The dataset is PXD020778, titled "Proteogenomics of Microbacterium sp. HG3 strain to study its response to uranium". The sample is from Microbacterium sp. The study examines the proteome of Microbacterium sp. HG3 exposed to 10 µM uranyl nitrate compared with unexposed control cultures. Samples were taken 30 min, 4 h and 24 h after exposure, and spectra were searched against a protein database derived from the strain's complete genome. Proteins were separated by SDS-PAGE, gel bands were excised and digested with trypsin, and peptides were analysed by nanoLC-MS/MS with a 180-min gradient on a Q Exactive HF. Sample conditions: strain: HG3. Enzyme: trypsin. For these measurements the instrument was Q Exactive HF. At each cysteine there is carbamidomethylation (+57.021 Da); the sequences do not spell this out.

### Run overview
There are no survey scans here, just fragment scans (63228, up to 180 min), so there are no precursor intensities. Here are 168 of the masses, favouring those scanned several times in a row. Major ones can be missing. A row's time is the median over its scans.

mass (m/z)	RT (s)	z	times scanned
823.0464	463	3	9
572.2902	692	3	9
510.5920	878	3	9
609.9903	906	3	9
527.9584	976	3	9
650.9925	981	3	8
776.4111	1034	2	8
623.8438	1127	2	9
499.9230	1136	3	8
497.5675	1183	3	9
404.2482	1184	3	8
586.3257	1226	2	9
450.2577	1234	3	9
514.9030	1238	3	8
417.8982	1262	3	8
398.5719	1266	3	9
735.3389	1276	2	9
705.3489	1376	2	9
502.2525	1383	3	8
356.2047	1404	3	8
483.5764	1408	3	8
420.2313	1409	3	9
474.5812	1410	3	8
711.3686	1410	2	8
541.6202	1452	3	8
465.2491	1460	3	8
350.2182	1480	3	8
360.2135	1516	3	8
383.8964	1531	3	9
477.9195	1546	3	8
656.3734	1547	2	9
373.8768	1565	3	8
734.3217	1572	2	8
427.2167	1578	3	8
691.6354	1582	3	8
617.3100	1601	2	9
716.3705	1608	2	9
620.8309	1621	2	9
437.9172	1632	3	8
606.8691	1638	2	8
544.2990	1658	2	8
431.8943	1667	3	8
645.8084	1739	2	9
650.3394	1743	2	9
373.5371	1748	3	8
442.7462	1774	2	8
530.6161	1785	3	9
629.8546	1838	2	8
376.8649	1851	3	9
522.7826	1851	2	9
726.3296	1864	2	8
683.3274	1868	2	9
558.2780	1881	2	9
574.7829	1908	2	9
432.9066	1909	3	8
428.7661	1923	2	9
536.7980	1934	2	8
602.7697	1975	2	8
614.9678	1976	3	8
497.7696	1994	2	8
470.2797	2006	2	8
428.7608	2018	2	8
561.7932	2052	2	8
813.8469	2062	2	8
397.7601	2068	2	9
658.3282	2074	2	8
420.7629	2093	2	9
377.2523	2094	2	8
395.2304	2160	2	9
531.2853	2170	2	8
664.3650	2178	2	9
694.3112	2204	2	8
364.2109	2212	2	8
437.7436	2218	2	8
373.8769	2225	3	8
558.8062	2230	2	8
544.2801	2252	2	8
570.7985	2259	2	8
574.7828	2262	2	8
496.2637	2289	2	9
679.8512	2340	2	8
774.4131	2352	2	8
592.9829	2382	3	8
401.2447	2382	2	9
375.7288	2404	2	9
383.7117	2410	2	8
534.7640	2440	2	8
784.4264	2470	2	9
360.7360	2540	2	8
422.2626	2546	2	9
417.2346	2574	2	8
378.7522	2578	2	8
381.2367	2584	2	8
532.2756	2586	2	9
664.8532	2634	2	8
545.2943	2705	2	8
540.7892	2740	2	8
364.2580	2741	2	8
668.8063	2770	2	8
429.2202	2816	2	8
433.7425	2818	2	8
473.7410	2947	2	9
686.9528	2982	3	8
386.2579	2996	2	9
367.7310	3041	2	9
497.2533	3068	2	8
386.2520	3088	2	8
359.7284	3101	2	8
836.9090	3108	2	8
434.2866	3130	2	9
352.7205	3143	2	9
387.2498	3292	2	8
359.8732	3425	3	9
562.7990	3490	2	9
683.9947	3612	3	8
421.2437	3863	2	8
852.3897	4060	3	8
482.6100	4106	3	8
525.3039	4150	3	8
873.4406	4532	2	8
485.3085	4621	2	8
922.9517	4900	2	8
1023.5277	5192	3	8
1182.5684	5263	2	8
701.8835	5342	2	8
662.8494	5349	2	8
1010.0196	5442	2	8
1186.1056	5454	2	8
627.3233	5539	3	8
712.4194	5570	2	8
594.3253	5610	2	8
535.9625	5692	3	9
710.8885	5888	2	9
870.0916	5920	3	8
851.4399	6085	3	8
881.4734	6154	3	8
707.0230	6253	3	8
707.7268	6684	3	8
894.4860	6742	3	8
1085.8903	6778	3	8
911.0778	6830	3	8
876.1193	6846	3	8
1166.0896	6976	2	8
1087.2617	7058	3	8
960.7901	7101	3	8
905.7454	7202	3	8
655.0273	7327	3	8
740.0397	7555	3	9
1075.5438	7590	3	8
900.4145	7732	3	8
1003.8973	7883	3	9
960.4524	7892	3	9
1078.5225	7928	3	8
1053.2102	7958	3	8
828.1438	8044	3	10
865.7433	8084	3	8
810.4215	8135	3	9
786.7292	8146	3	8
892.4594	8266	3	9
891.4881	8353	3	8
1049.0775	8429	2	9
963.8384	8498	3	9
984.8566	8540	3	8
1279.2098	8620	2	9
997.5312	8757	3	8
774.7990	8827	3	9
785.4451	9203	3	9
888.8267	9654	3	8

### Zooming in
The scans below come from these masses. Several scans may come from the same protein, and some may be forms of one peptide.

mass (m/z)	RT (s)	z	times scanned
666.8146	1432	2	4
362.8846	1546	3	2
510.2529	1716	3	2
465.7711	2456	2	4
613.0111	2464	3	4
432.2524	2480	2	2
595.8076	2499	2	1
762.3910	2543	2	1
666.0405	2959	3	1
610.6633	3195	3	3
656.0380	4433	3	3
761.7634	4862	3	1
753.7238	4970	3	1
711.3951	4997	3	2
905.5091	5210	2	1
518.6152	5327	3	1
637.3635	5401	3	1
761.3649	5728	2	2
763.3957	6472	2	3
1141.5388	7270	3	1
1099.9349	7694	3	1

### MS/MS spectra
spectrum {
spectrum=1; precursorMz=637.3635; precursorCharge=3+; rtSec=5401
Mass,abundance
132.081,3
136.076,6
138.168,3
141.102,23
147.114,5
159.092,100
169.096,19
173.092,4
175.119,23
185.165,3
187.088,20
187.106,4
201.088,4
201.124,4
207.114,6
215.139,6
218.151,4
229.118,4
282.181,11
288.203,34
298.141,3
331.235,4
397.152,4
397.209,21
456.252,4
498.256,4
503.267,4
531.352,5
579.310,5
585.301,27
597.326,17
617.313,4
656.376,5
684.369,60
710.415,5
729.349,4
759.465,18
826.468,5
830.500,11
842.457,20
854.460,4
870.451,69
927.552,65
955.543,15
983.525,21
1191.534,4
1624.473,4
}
What each peak is: 147.11 (y1 +K), 218.15 (y2 +A), 331.24 (y3 +I), 531.35 (y5 +TV), 759.47 (y7 +LD), 830.50 (y8 +A), 927.55 (y9 +P), 585.30 (b5), 684.37 (b6 +V), 870.45 (b7 +W), 983.53 (b8 +L), 201.12 (y2-17), 656.38 (a6), 842.46 (a7), 955.54 (precursor^2), 141.10 (int PA-28), 169.10 (int PA), 229.12 (int VE), 282.18 (int LPA), 397.21 (int PALD), 498.26 (int PALDT), 597.33 (int PALDTV), 159.09 (Imm-W)
Likeliest peptide: RAVEEVWLPALDTVIAK
How sure: firm, 99%
Alternative assignments: n/a
Protein: Adenylosuccinate lyase (purB, A0ACD4BAY7, Microbacterium maritypicum)

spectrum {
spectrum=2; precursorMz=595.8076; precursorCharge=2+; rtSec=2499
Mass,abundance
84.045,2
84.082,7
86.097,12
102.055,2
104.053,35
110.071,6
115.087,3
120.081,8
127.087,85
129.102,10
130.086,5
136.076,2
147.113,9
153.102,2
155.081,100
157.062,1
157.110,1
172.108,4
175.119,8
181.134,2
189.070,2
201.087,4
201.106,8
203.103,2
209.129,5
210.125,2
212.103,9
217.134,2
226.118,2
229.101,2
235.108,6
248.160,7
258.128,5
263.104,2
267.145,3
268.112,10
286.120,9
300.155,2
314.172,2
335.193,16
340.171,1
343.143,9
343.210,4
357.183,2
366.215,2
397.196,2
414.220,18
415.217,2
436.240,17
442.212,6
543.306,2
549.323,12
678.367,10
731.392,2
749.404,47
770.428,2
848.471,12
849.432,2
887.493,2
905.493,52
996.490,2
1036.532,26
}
What each peak is: 147.11 (y1 +K), 248.16 (y2 +T), 335.19 (y3 +S), 436.24 (y4 +T), 549.32 (y5 +L), 678.37 (y6 +E), 749.40 (y7 +A), 848.47 (y8 +V), 905.49 (y9 +G), 1036.53 (y10 +M), 155.08 (b2 +GP), 286.12 (b3 +M), 343.14 (b4 +G), 442.21 (b5 +V), 129.10 (y1-18), 130.09 (y1-17), 731.39 (y7-18), 268.11 (b3-18), 127.09 (a2), 258.13 (a3), 189.07 (int MG), 201.09 (int AE), 201.11 (int PM-28), 229.10 (int PM), 300.16 (int VAE), 314.17 (int AEL), 415.22 (int AELT), 84.05 (Imm-E-18), 84.08 (Imm-K-17), 86.10 (Imm-L/I), 102.06 (Imm-E), 104.05 (Imm-M)
Likeliest peptide: GPMGVAELTSTK
How sure: firm, 99%
Alternative assignments: n/a

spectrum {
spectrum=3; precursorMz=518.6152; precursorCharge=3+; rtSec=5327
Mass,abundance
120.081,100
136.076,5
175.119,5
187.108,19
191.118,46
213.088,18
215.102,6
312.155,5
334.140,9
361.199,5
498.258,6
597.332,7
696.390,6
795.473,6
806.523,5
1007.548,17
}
What each peak is: 175.12 (y1 +R), 361.20 (y2 +W), 498.26 (y3 +H), 597.33 (y4 +V), 696.39 (y5 +V), 795.47 (y6 +V), 1007.55 (y8 +PD), 334.14 (b3 +AFD), 191.12 (a2), 187.11 (int DV-28), 213.09 (int PD), 215.10 (int DV), 312.16 (int PDV), 120.08 (Imm-F)
Likeliest peptide: AFDVIPDVVVHWR selected as M+1
How sure: firm, 99%
Alternative assignments: n/a

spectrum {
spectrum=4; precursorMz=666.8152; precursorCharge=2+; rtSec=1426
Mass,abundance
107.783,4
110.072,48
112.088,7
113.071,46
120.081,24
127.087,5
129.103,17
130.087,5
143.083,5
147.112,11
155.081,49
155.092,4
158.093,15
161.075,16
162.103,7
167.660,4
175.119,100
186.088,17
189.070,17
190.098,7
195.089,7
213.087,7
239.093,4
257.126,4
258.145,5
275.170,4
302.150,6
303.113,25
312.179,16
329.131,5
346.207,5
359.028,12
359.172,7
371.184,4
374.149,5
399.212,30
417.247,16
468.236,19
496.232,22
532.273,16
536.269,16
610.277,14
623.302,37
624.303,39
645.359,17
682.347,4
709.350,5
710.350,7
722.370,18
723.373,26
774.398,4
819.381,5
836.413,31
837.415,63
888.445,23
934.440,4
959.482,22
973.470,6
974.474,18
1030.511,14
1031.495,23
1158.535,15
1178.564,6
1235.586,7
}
What each peak is: 147.11 (y1 +K), 275.17 (y2 +Q), 346.21 (y3 +A), 417.25 (y4 +A), 532.27 (y5 +D), 645.36 (y6 +I), 774.40 (y7 +E), 888.45 (y8 +N), 959.48 (y9 +A), 1030.51 (y10 +A), 189.07 (b2 +GM), 303.11 (b3 +N), 374.15 (b4 +A), 129.10 (y1-18), 130.09 (y1-17), 258.15 (y2-17), 161.08 (a2)
Likeliest peptide: GMNAANEIDAAQK
How sure: firm, 99%
Alternative assignments: n/a

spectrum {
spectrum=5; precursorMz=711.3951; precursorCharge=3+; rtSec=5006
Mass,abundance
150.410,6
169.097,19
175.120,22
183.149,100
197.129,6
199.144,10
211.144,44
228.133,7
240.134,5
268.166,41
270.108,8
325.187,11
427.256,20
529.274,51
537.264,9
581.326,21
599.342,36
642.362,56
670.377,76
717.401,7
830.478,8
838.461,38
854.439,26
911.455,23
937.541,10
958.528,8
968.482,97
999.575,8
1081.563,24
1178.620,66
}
What each peak is: none made
Likeliest peptide: unassigned

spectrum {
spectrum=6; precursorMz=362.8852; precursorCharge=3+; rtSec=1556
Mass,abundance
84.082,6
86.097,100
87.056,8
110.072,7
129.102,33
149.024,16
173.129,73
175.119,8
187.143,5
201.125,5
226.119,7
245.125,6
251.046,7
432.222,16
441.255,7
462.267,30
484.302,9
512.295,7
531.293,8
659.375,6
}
What each peak is: 175.12 (y1 +R), 462.27 (y4 +SLS), 441.26 (b4), 512.30 (b5 +A), 245.13 (y2-17), 484.30 (a5), 173.13 (int IS-28), 201.13 (int IS), 86.10 (Imm-L/I), 87.06 (Imm-N)
Likeliest peptide: RGLNAISLSR
How sure: good, 90%
Alternative assignments: n/a
Protein: Adenylosuccinate lyase (purB, A0ACD4BAY7, Microbacterium maritypicum)

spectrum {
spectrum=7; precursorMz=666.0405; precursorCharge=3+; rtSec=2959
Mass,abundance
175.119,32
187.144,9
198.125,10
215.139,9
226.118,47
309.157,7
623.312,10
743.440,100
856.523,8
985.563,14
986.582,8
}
What each peak is: 175.12 (y1 +R), 743.44 (y6), 856.52 (y7 +I), 985.56 (y8 +E), 226.12 (b3 +GAP), 198.13 (a3), 187.14 (int TL-28), 215.14 (int TL)
Likeliest peptide: GAPQTVDTLKEIPETLKR
How sure: good, 90%
Alternative assignments: n/a

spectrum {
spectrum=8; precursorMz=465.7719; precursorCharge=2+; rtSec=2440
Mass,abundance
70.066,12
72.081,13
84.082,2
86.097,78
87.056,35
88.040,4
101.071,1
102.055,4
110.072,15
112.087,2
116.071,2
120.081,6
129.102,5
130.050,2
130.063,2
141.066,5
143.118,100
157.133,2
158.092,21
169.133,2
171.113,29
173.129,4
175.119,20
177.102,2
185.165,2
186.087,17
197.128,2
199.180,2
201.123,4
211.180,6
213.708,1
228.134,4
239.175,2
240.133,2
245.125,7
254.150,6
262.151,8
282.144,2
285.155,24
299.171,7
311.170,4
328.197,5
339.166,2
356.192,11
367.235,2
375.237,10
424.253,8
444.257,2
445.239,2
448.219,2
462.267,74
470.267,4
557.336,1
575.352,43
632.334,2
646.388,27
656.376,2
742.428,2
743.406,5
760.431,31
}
Compared with scan 6, the neutral mass is about 156.10 Da lighter. The peaks in common include scan 6's y1 and y4. Shifted by that mass: scan 6's b4 to 285.16 (b3 here), b5 to 356.19 (b4 here).
What each peak is: 175.12 (y1 +R), 262.15 (y2 +S), 375.24 (y3 +L), 462.27 (y4 +S), 575.35 (y5 +I), 646.39 (y6 +A), 760.43 (y7 +N), 171.11 (b2 +GL), 285.16 (b3 +N), 356.19 (b4 +A), 158.09 (y1-17), 245.13 (y2-17), 444.26 (y4-18), 445.24 (y4-17), 557.34 (y5-18), 742.43 (y7-18), 743.41 (y7-17), 339.17 (b4-17), 143.12 (a2), 328.20 (a4), 173.13 (int IS-28), 186.09 (int NA), 201.12 (int IS), 228.13 (int LN), 299.17 (int LNA), 86.10 (Imm-L/I), 87.06 (Imm-N), 112.09 (Imm-R-17)
Likeliest peptide: GLNAISLSR
How sure: firm, 99%
Alternative assignments: n/a
Protein: Adenylosuccinate lyase (purB, A0ACD4BAY7, Microbacterium maritypicum)

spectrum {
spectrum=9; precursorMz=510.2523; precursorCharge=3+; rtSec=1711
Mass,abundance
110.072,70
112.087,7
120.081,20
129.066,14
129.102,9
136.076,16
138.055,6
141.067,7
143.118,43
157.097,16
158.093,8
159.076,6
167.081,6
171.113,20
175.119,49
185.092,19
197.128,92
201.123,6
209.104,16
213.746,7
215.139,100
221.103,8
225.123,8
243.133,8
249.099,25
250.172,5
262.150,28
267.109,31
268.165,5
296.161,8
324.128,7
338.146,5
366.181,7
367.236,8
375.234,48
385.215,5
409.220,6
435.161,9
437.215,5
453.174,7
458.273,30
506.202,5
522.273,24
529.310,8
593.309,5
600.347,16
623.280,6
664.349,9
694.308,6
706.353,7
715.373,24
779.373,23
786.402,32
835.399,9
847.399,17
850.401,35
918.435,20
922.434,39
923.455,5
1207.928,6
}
What each peak is: 175.12 (y1 +R), 262.15 (y2 +S), 375.23 (y3 +L), 522.27 (y4 +M(ox)), 593.31 (y5 +A), 664.35 (y6 +A), 779.37 (y7 +D), 850.40 (y8 +A), 243.13 (b2 +EL), 158.09 (y1-17), 458.27 (y4-64), 529.31 (y5-64), 600.35 (y6-64), 715.37 (y7-64), 225.12 (b2-18), 296.16 (b3-18), 847.40 (b8-18), 918.44 (b9-18), 215.14 (a2), 143.12 (int AV-28), 171.11 (int AV), 201.12 (int LS), 209.10 (int HA), 249.10 (int EH-18), 267.11 (int EH), 324.13 (int HAD), 338.15 (int EHA), 437.22 (int AVEH), 453.17 (int EHAD), 110.07 (Imm-H), 112.09 (Imm-R-17)
Likeliest peptide: ELAVEHADAAM(ox)LSR
How sure: firm, 99%
Alternative assignments: n/a
Protein: Adenylosuccinate lyase (purB, A0ACD4BAY7, Microbacterium maritypicum)

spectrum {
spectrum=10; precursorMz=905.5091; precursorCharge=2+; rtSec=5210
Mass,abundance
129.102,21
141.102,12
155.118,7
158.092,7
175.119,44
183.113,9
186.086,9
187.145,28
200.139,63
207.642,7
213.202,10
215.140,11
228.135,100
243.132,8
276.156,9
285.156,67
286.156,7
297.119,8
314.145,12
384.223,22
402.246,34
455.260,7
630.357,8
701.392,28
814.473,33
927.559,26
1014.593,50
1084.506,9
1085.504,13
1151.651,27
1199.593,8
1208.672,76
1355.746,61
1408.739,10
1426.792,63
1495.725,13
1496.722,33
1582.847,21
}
What each peak is: 175.12 (y1 +R), 402.25 (y3 +NL), 630.36 (y5 +LD), 701.39 (y6 +A), 814.47 (y7 +L), 927.56 (y8 +L), 1014.59 (y9 +S), 1151.65 (y10 +H), 1208.67 (y11 +G), 1355.75 (y12 +F), 1426.79 (y13 +A), 1582.85 (y15 +GV), 228.14 (b2 +NI), 285.16 (b3 +G), 384.22 (b4 +V), 455.26 (b5 +A), 1408.74 (b14), 158.09 (y1-17), 200.14 (a2)
Likeliest peptide: NIGVAFGHSLLALDNLR
How sure: good, 90%
Alternative assignments: n/a
Protein: Adenylosuccinate lyase (purB, A0ACD4BAY7, Microbacterium maritypicum)

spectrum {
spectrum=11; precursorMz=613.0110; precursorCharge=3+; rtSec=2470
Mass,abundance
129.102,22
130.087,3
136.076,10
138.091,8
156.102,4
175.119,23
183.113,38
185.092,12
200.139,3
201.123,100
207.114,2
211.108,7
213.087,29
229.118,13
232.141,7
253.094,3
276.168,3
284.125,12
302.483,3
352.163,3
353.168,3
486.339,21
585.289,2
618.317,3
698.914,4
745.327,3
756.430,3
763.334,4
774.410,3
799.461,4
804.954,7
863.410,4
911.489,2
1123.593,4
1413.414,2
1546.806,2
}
What each peak is: 175.12 (y1 +R), 486.34 (y4 +VLV), 799.46 (y7 +PTD), 698.91 (y12^2), 756.43 (y13^2 +D), 804.95 (y14^2 +P), 229.12 (b2 +EV), 211.11 (b2-18), 1546.81 (b14-17), 201.12 (a2), 185.09 (int PD-28), 200.14 (int AK), 213.09 (int PD), 284.13 (int PDA)
Likeliest peptide: EVPDAKIERPTDVLVR
How sure: good, 90%
Alternative assignments: n/a

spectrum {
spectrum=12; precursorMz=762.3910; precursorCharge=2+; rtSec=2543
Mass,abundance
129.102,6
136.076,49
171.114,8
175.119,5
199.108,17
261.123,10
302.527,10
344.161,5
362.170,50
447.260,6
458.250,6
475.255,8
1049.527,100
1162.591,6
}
What each peak is: 175.12 (y1 +R), 458.25 (y3 +PW), 1049.53 (y9), 199.11 (b2 +TP), 362.17 (b3 +Y), 475.26 (b4 +I), 344.16 (b3-18), 171.11 (a2), 447.26 (a4), 261.12 (int PY), 136.08 (Imm-Y)
Likeliest peptide: TPYIPNATAHPWR
How sure: good, 90%
Alternative assignments: n/a

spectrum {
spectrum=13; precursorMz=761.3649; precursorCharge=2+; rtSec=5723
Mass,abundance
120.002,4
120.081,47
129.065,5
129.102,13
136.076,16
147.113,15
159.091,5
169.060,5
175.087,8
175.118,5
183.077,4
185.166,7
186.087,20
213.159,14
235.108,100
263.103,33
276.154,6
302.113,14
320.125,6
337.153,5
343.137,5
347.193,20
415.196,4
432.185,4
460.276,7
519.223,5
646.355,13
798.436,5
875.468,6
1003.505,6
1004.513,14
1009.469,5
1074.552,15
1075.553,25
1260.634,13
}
What each peak is: 147.11 (y1 +K), 276.15 (y2 +E), 347.19 (y3 +A), 460.28 (y4 +L), 646.36 (y5 +W), 1003.51 (y8 +EID), 1074.55 (y9 +A), 263.10 (b2 +DF), 320.13 (b3 +G), 519.22 (b5 +QA), 129.10 (y1-18), 302.11 (b3-18), 235.11 (a2), 186.09 (int GQ), 415.20 (int IDW), 120.08 (Imm-F), 159.09 (Imm-W)
Likeliest peptide: DFGQAEIDWLAEK
How sure: firm, 99%
Alternative assignments: n/a
Protein: Adenylosuccinate lyase (purB, A0ACD4BAY7, Microbacterium maritypicum)

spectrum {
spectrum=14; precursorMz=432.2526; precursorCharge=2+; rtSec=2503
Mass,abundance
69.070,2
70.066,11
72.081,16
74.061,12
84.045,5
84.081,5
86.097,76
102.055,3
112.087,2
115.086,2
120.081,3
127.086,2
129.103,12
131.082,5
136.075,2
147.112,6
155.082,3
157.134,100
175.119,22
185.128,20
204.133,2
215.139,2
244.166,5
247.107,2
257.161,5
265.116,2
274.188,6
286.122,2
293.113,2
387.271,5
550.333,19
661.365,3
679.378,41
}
What each peak is: 175.12 (y1 +R), 274.19 (y2 +V), 387.27 (y3 +L), 550.33 (y4 +Y), 679.38 (y5 +E), 185.13 (b2 +AI), 257.16 (y2-17), 661.37 (y5-18), 157.13 (a2), 265.12 (int EY-28), 293.11 (int EY), 72.08 (Imm-V), 84.05 (Imm-E-18), 86.10 (Imm-L/I), 102.06 (Imm-E), 112.09 (Imm-R-17), 136.08 (Imm-Y)
Likeliest peptide: AIEYLVR
How sure: firm, 99%
Alternative assignments: n/a
Protein: Adenylosuccinate lyase (purB, A0ACD4BAY7, Microbacterium maritypicum)

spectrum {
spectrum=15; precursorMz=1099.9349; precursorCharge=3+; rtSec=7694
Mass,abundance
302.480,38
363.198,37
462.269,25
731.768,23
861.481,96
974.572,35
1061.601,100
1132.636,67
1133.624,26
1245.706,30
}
What each peak is: 363.20 (y3 +TSR), 462.27 (y4 +V), 861.48 (y8), 974.57 (y9 +L), 1061.60 (y10 +S), 1132.64 (y11 +A), 1245.71 (y12 +L)
Likeliest peptide: INPIRFENAEANLEISGALLASLGQTLVTSR
How sure: tentative, 60%
Alternative assignments: other (tentative, 40%)
Protein: Adenylosuccinate lyase (purB, A0ACD4BAY7, Microbacterium maritypicum), if the peptide is right

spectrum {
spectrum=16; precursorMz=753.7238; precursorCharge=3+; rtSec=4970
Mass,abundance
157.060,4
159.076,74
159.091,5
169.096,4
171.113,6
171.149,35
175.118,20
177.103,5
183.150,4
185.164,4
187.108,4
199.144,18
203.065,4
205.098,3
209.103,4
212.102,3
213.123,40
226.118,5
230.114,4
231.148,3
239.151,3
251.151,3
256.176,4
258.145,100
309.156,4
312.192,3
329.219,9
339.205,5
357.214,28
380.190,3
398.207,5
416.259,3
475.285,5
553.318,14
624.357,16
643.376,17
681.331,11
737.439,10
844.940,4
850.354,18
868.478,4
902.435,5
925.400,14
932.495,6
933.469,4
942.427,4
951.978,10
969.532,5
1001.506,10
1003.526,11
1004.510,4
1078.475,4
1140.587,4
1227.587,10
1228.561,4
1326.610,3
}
What each peak is: 175.12 (y1 +R), 416.26 (y3 +QL), 553.32 (y4 +H), 624.36 (y5 +A), 737.44 (y6 +L), 868.48 (y7 +M), 969.53 (y8 +T), 844.94 (y14^2), 902.44 (y15^2 +D), 951.98 (y16^2 +V), 1001.51 (y17^2 +V), 159.08 (b2 +SA), 258.15 (b3 +V), 357.21 (b4 +V), 339.21 (b4-18), 329.22 (a4), 171.11 (int AV), 171.15 (int VV-28), 199.14 (int VV), 209.10 (int AH)
Likeliest peptide: SAVVVDAEDRFTTMLAHQLR
How sure: firm, 99%
Alternative assignments: n/a

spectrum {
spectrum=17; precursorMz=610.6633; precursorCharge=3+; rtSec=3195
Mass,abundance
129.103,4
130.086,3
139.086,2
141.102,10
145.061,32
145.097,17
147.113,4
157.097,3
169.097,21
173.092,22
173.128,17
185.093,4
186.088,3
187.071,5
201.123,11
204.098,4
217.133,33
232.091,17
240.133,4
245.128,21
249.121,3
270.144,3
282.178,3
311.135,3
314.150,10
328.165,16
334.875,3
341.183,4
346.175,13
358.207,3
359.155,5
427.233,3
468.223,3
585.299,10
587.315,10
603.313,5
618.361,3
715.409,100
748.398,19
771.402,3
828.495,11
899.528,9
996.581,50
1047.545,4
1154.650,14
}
What each peak is: 147.11 (y1 +K), 618.36 (y5), 715.41 (y6 +P), 358.21 (y6^2), 828.50 (y7 +L), 899.53 (y8 +A), 996.58 (y9 +P), 1154.65 (y11 +SA), 145.06 (b2 +SG), 232.09 (b3 +S), 129.10 (y1-18), 130.09 (y1-17), 311.14 (b4-18), 204.10 (a3), 141.10 (int AP-28), 157.10 (int SP-28), 169.10 (int AP), 173.13 (int TV-28), 185.09 (int SP), 201.12 (int TV), 217.13 (int PF-28), 240.13 (int APA), 245.13 (int PF), 249.12 (int FT), 282.18 (int PAL), 328.17 (int PFT-18), 346.18 (int PFT), 603.31 (int PFTVSA)
Likeliest peptide: SGSPFTVSAPALPSRVEK
How sure: firm, 99%
Alternative assignments: n/a

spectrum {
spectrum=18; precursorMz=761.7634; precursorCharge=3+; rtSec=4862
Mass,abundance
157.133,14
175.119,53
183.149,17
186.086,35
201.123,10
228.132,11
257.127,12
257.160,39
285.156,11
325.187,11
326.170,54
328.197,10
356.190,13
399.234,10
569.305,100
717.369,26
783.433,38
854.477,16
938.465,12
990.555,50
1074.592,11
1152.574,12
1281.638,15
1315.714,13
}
What each peak is: 175.12 (y1 +R), 569.31 (y5), 285.16 (y5^2), 783.43 (y7 +TL), 854.48 (y8 +A), 990.56 (b10), 1315.71 (b13 +PID), 326.17 (int PID)
Likeliest peptide: KGPGPLPITEPIDLATLPPAER selected as M+1
How sure: good, 90%
Alternative assignments: n/a

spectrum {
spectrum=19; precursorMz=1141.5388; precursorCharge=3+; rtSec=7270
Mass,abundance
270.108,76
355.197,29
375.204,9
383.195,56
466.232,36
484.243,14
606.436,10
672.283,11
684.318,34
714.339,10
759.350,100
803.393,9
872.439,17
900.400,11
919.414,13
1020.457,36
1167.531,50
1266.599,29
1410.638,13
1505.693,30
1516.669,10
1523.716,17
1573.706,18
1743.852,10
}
What each peak is: none made
Likeliest peptide: no confident match

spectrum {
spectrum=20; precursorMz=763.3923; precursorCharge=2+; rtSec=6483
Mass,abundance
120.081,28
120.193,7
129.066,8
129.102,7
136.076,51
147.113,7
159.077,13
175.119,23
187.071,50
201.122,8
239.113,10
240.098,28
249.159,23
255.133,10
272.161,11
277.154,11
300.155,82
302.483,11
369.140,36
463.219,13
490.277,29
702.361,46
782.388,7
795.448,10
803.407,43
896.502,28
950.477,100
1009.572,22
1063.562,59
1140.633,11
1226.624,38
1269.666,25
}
What each peak is: 175.12 (y1 +R), 490.28 (y4 +IMA), 702.36 (y6 +PD), 803.41 (y7 +T), 950.48 (y8 +F), 1063.56 (y9 +L), 1226.62 (y10 +Y), 187.07 (b2 +DA), 300.16 (b3 +L), 463.22 (b4 +Y), 159.08 (a2), 272.16 (a3), 249.16 (int LY-28), 277.15 (int LY), 120.08 (Imm-F), 136.08 (Imm-Y)
Likeliest peptide: DALYLFTPDIMAR
How sure: good, 90%
Alternative assignments: DALYIFTPDLMAR (speculative, 10%)
Protein: Uncharacterized protein (PWF71_17385, A0AAJ6ANB1, Microbacterium maritypicum)

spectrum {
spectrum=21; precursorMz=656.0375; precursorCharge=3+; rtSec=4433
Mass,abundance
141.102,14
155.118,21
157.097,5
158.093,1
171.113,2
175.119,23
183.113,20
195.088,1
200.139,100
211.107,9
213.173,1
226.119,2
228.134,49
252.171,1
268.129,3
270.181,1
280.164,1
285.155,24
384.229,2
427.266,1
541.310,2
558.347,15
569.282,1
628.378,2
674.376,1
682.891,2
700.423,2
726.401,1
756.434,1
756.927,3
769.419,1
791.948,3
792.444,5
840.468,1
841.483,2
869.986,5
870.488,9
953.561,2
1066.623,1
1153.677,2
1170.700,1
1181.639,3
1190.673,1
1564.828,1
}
Against scan 10, this peptide measures about 156.09 Da heavier. Shared peaks include that scan's b2, b3, b4 and y1. Moved by the same mass: scan 10's y3 to 558.35 (y4 here), y9 to 1170.70 (y10 here).
What each peak is: 175.12 (y1 +R), 558.35 (y4 +NLR), 1170.70 (y10), 682.89 (y12^2 +GH), 756.43 (y13^2 +F), 791.95 (y14^2 +A), 841.48 (y15^2 +V), 869.99 (y16^2 +G), 228.13 (b2 +NI), 285.16 (b3 +G), 384.23 (b4 +V), 158.09 (y1-17), 769.42 (y6-17), 840.47 (y7-17), 953.56 (y8-17), 1066.62 (y9-17), 1153.68 (y10-17), 674.38 (y12-17^2), 211.11 (b2-17), 268.13 (b3-17), 200.14 (a2), 157.10 (int GV), 171.11 (int IG), 195.09 (int GH), 270.18 (int IGV), 792.44 (y14^2 M+1), 870.49 (y16^2 M+1)
Likeliest peptide: NIGVAFGHSLLALDNLRR
How sure: good, 90%
Alternative assignments: n/a
Protein: Adenylosuccinate lyase (purB, A0ACD4BAY7, Microbacterium maritypicum)

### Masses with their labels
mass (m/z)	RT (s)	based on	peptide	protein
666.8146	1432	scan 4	GMNAANEIDAAQK	-
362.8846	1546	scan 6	RGLNAISLSR	purB
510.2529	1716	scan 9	ELAVEHADAAM(ox)LSR	purB
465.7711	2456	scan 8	GLNAISLSR	purB
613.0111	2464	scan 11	EVPDAKIERPTDVLVR	-
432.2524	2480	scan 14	AIEYLVR	purB
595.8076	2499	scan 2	GPMGVAELTSTK	-
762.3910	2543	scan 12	TPYIPNATAHPWR	-
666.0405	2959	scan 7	GAPQTVDTLKEIPETLKR	-
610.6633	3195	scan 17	SGSPFTVSAPALPSRVEK	-
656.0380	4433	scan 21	NIGVAFGHSLLALDNLRR	purB
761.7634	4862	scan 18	KGPGPLPITEPIDLATLPPAER selected as M+1	-
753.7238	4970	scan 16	SAVVVDAEDRFTTMLAHQLR	-
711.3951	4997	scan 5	unknown	-
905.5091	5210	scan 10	NIGVAFGHSLLALDNLR	purB
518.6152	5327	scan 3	AFDVIPDVVVHWR selected as M+1	-
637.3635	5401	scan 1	RAVEEVWLPALDTVIAK	purB
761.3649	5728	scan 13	DFGQAEIDWLAEK	purB
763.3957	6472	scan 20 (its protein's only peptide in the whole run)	DALYLFTPDIMAR	Uncharacterized protein (A0AAJ6ANB1) (rests on one peptide)
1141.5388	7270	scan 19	unknown	-
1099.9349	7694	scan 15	INPIRFENAEANLEISGALLASLGQTLVTSR (uncertain)	purB, if the peptide is right

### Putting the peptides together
- Scans 1, 6, 8, 9, 10, 13, 14 and 21: 8 peptides of Adenylosuccinate lyase (purB, A0ACD4BAY7, Microbacterium maritypicum). These scans cover residues 75-87, 97-103, 138-154, 157-170 and 346-372 of its 460 residues. Scan 15 may belong here too.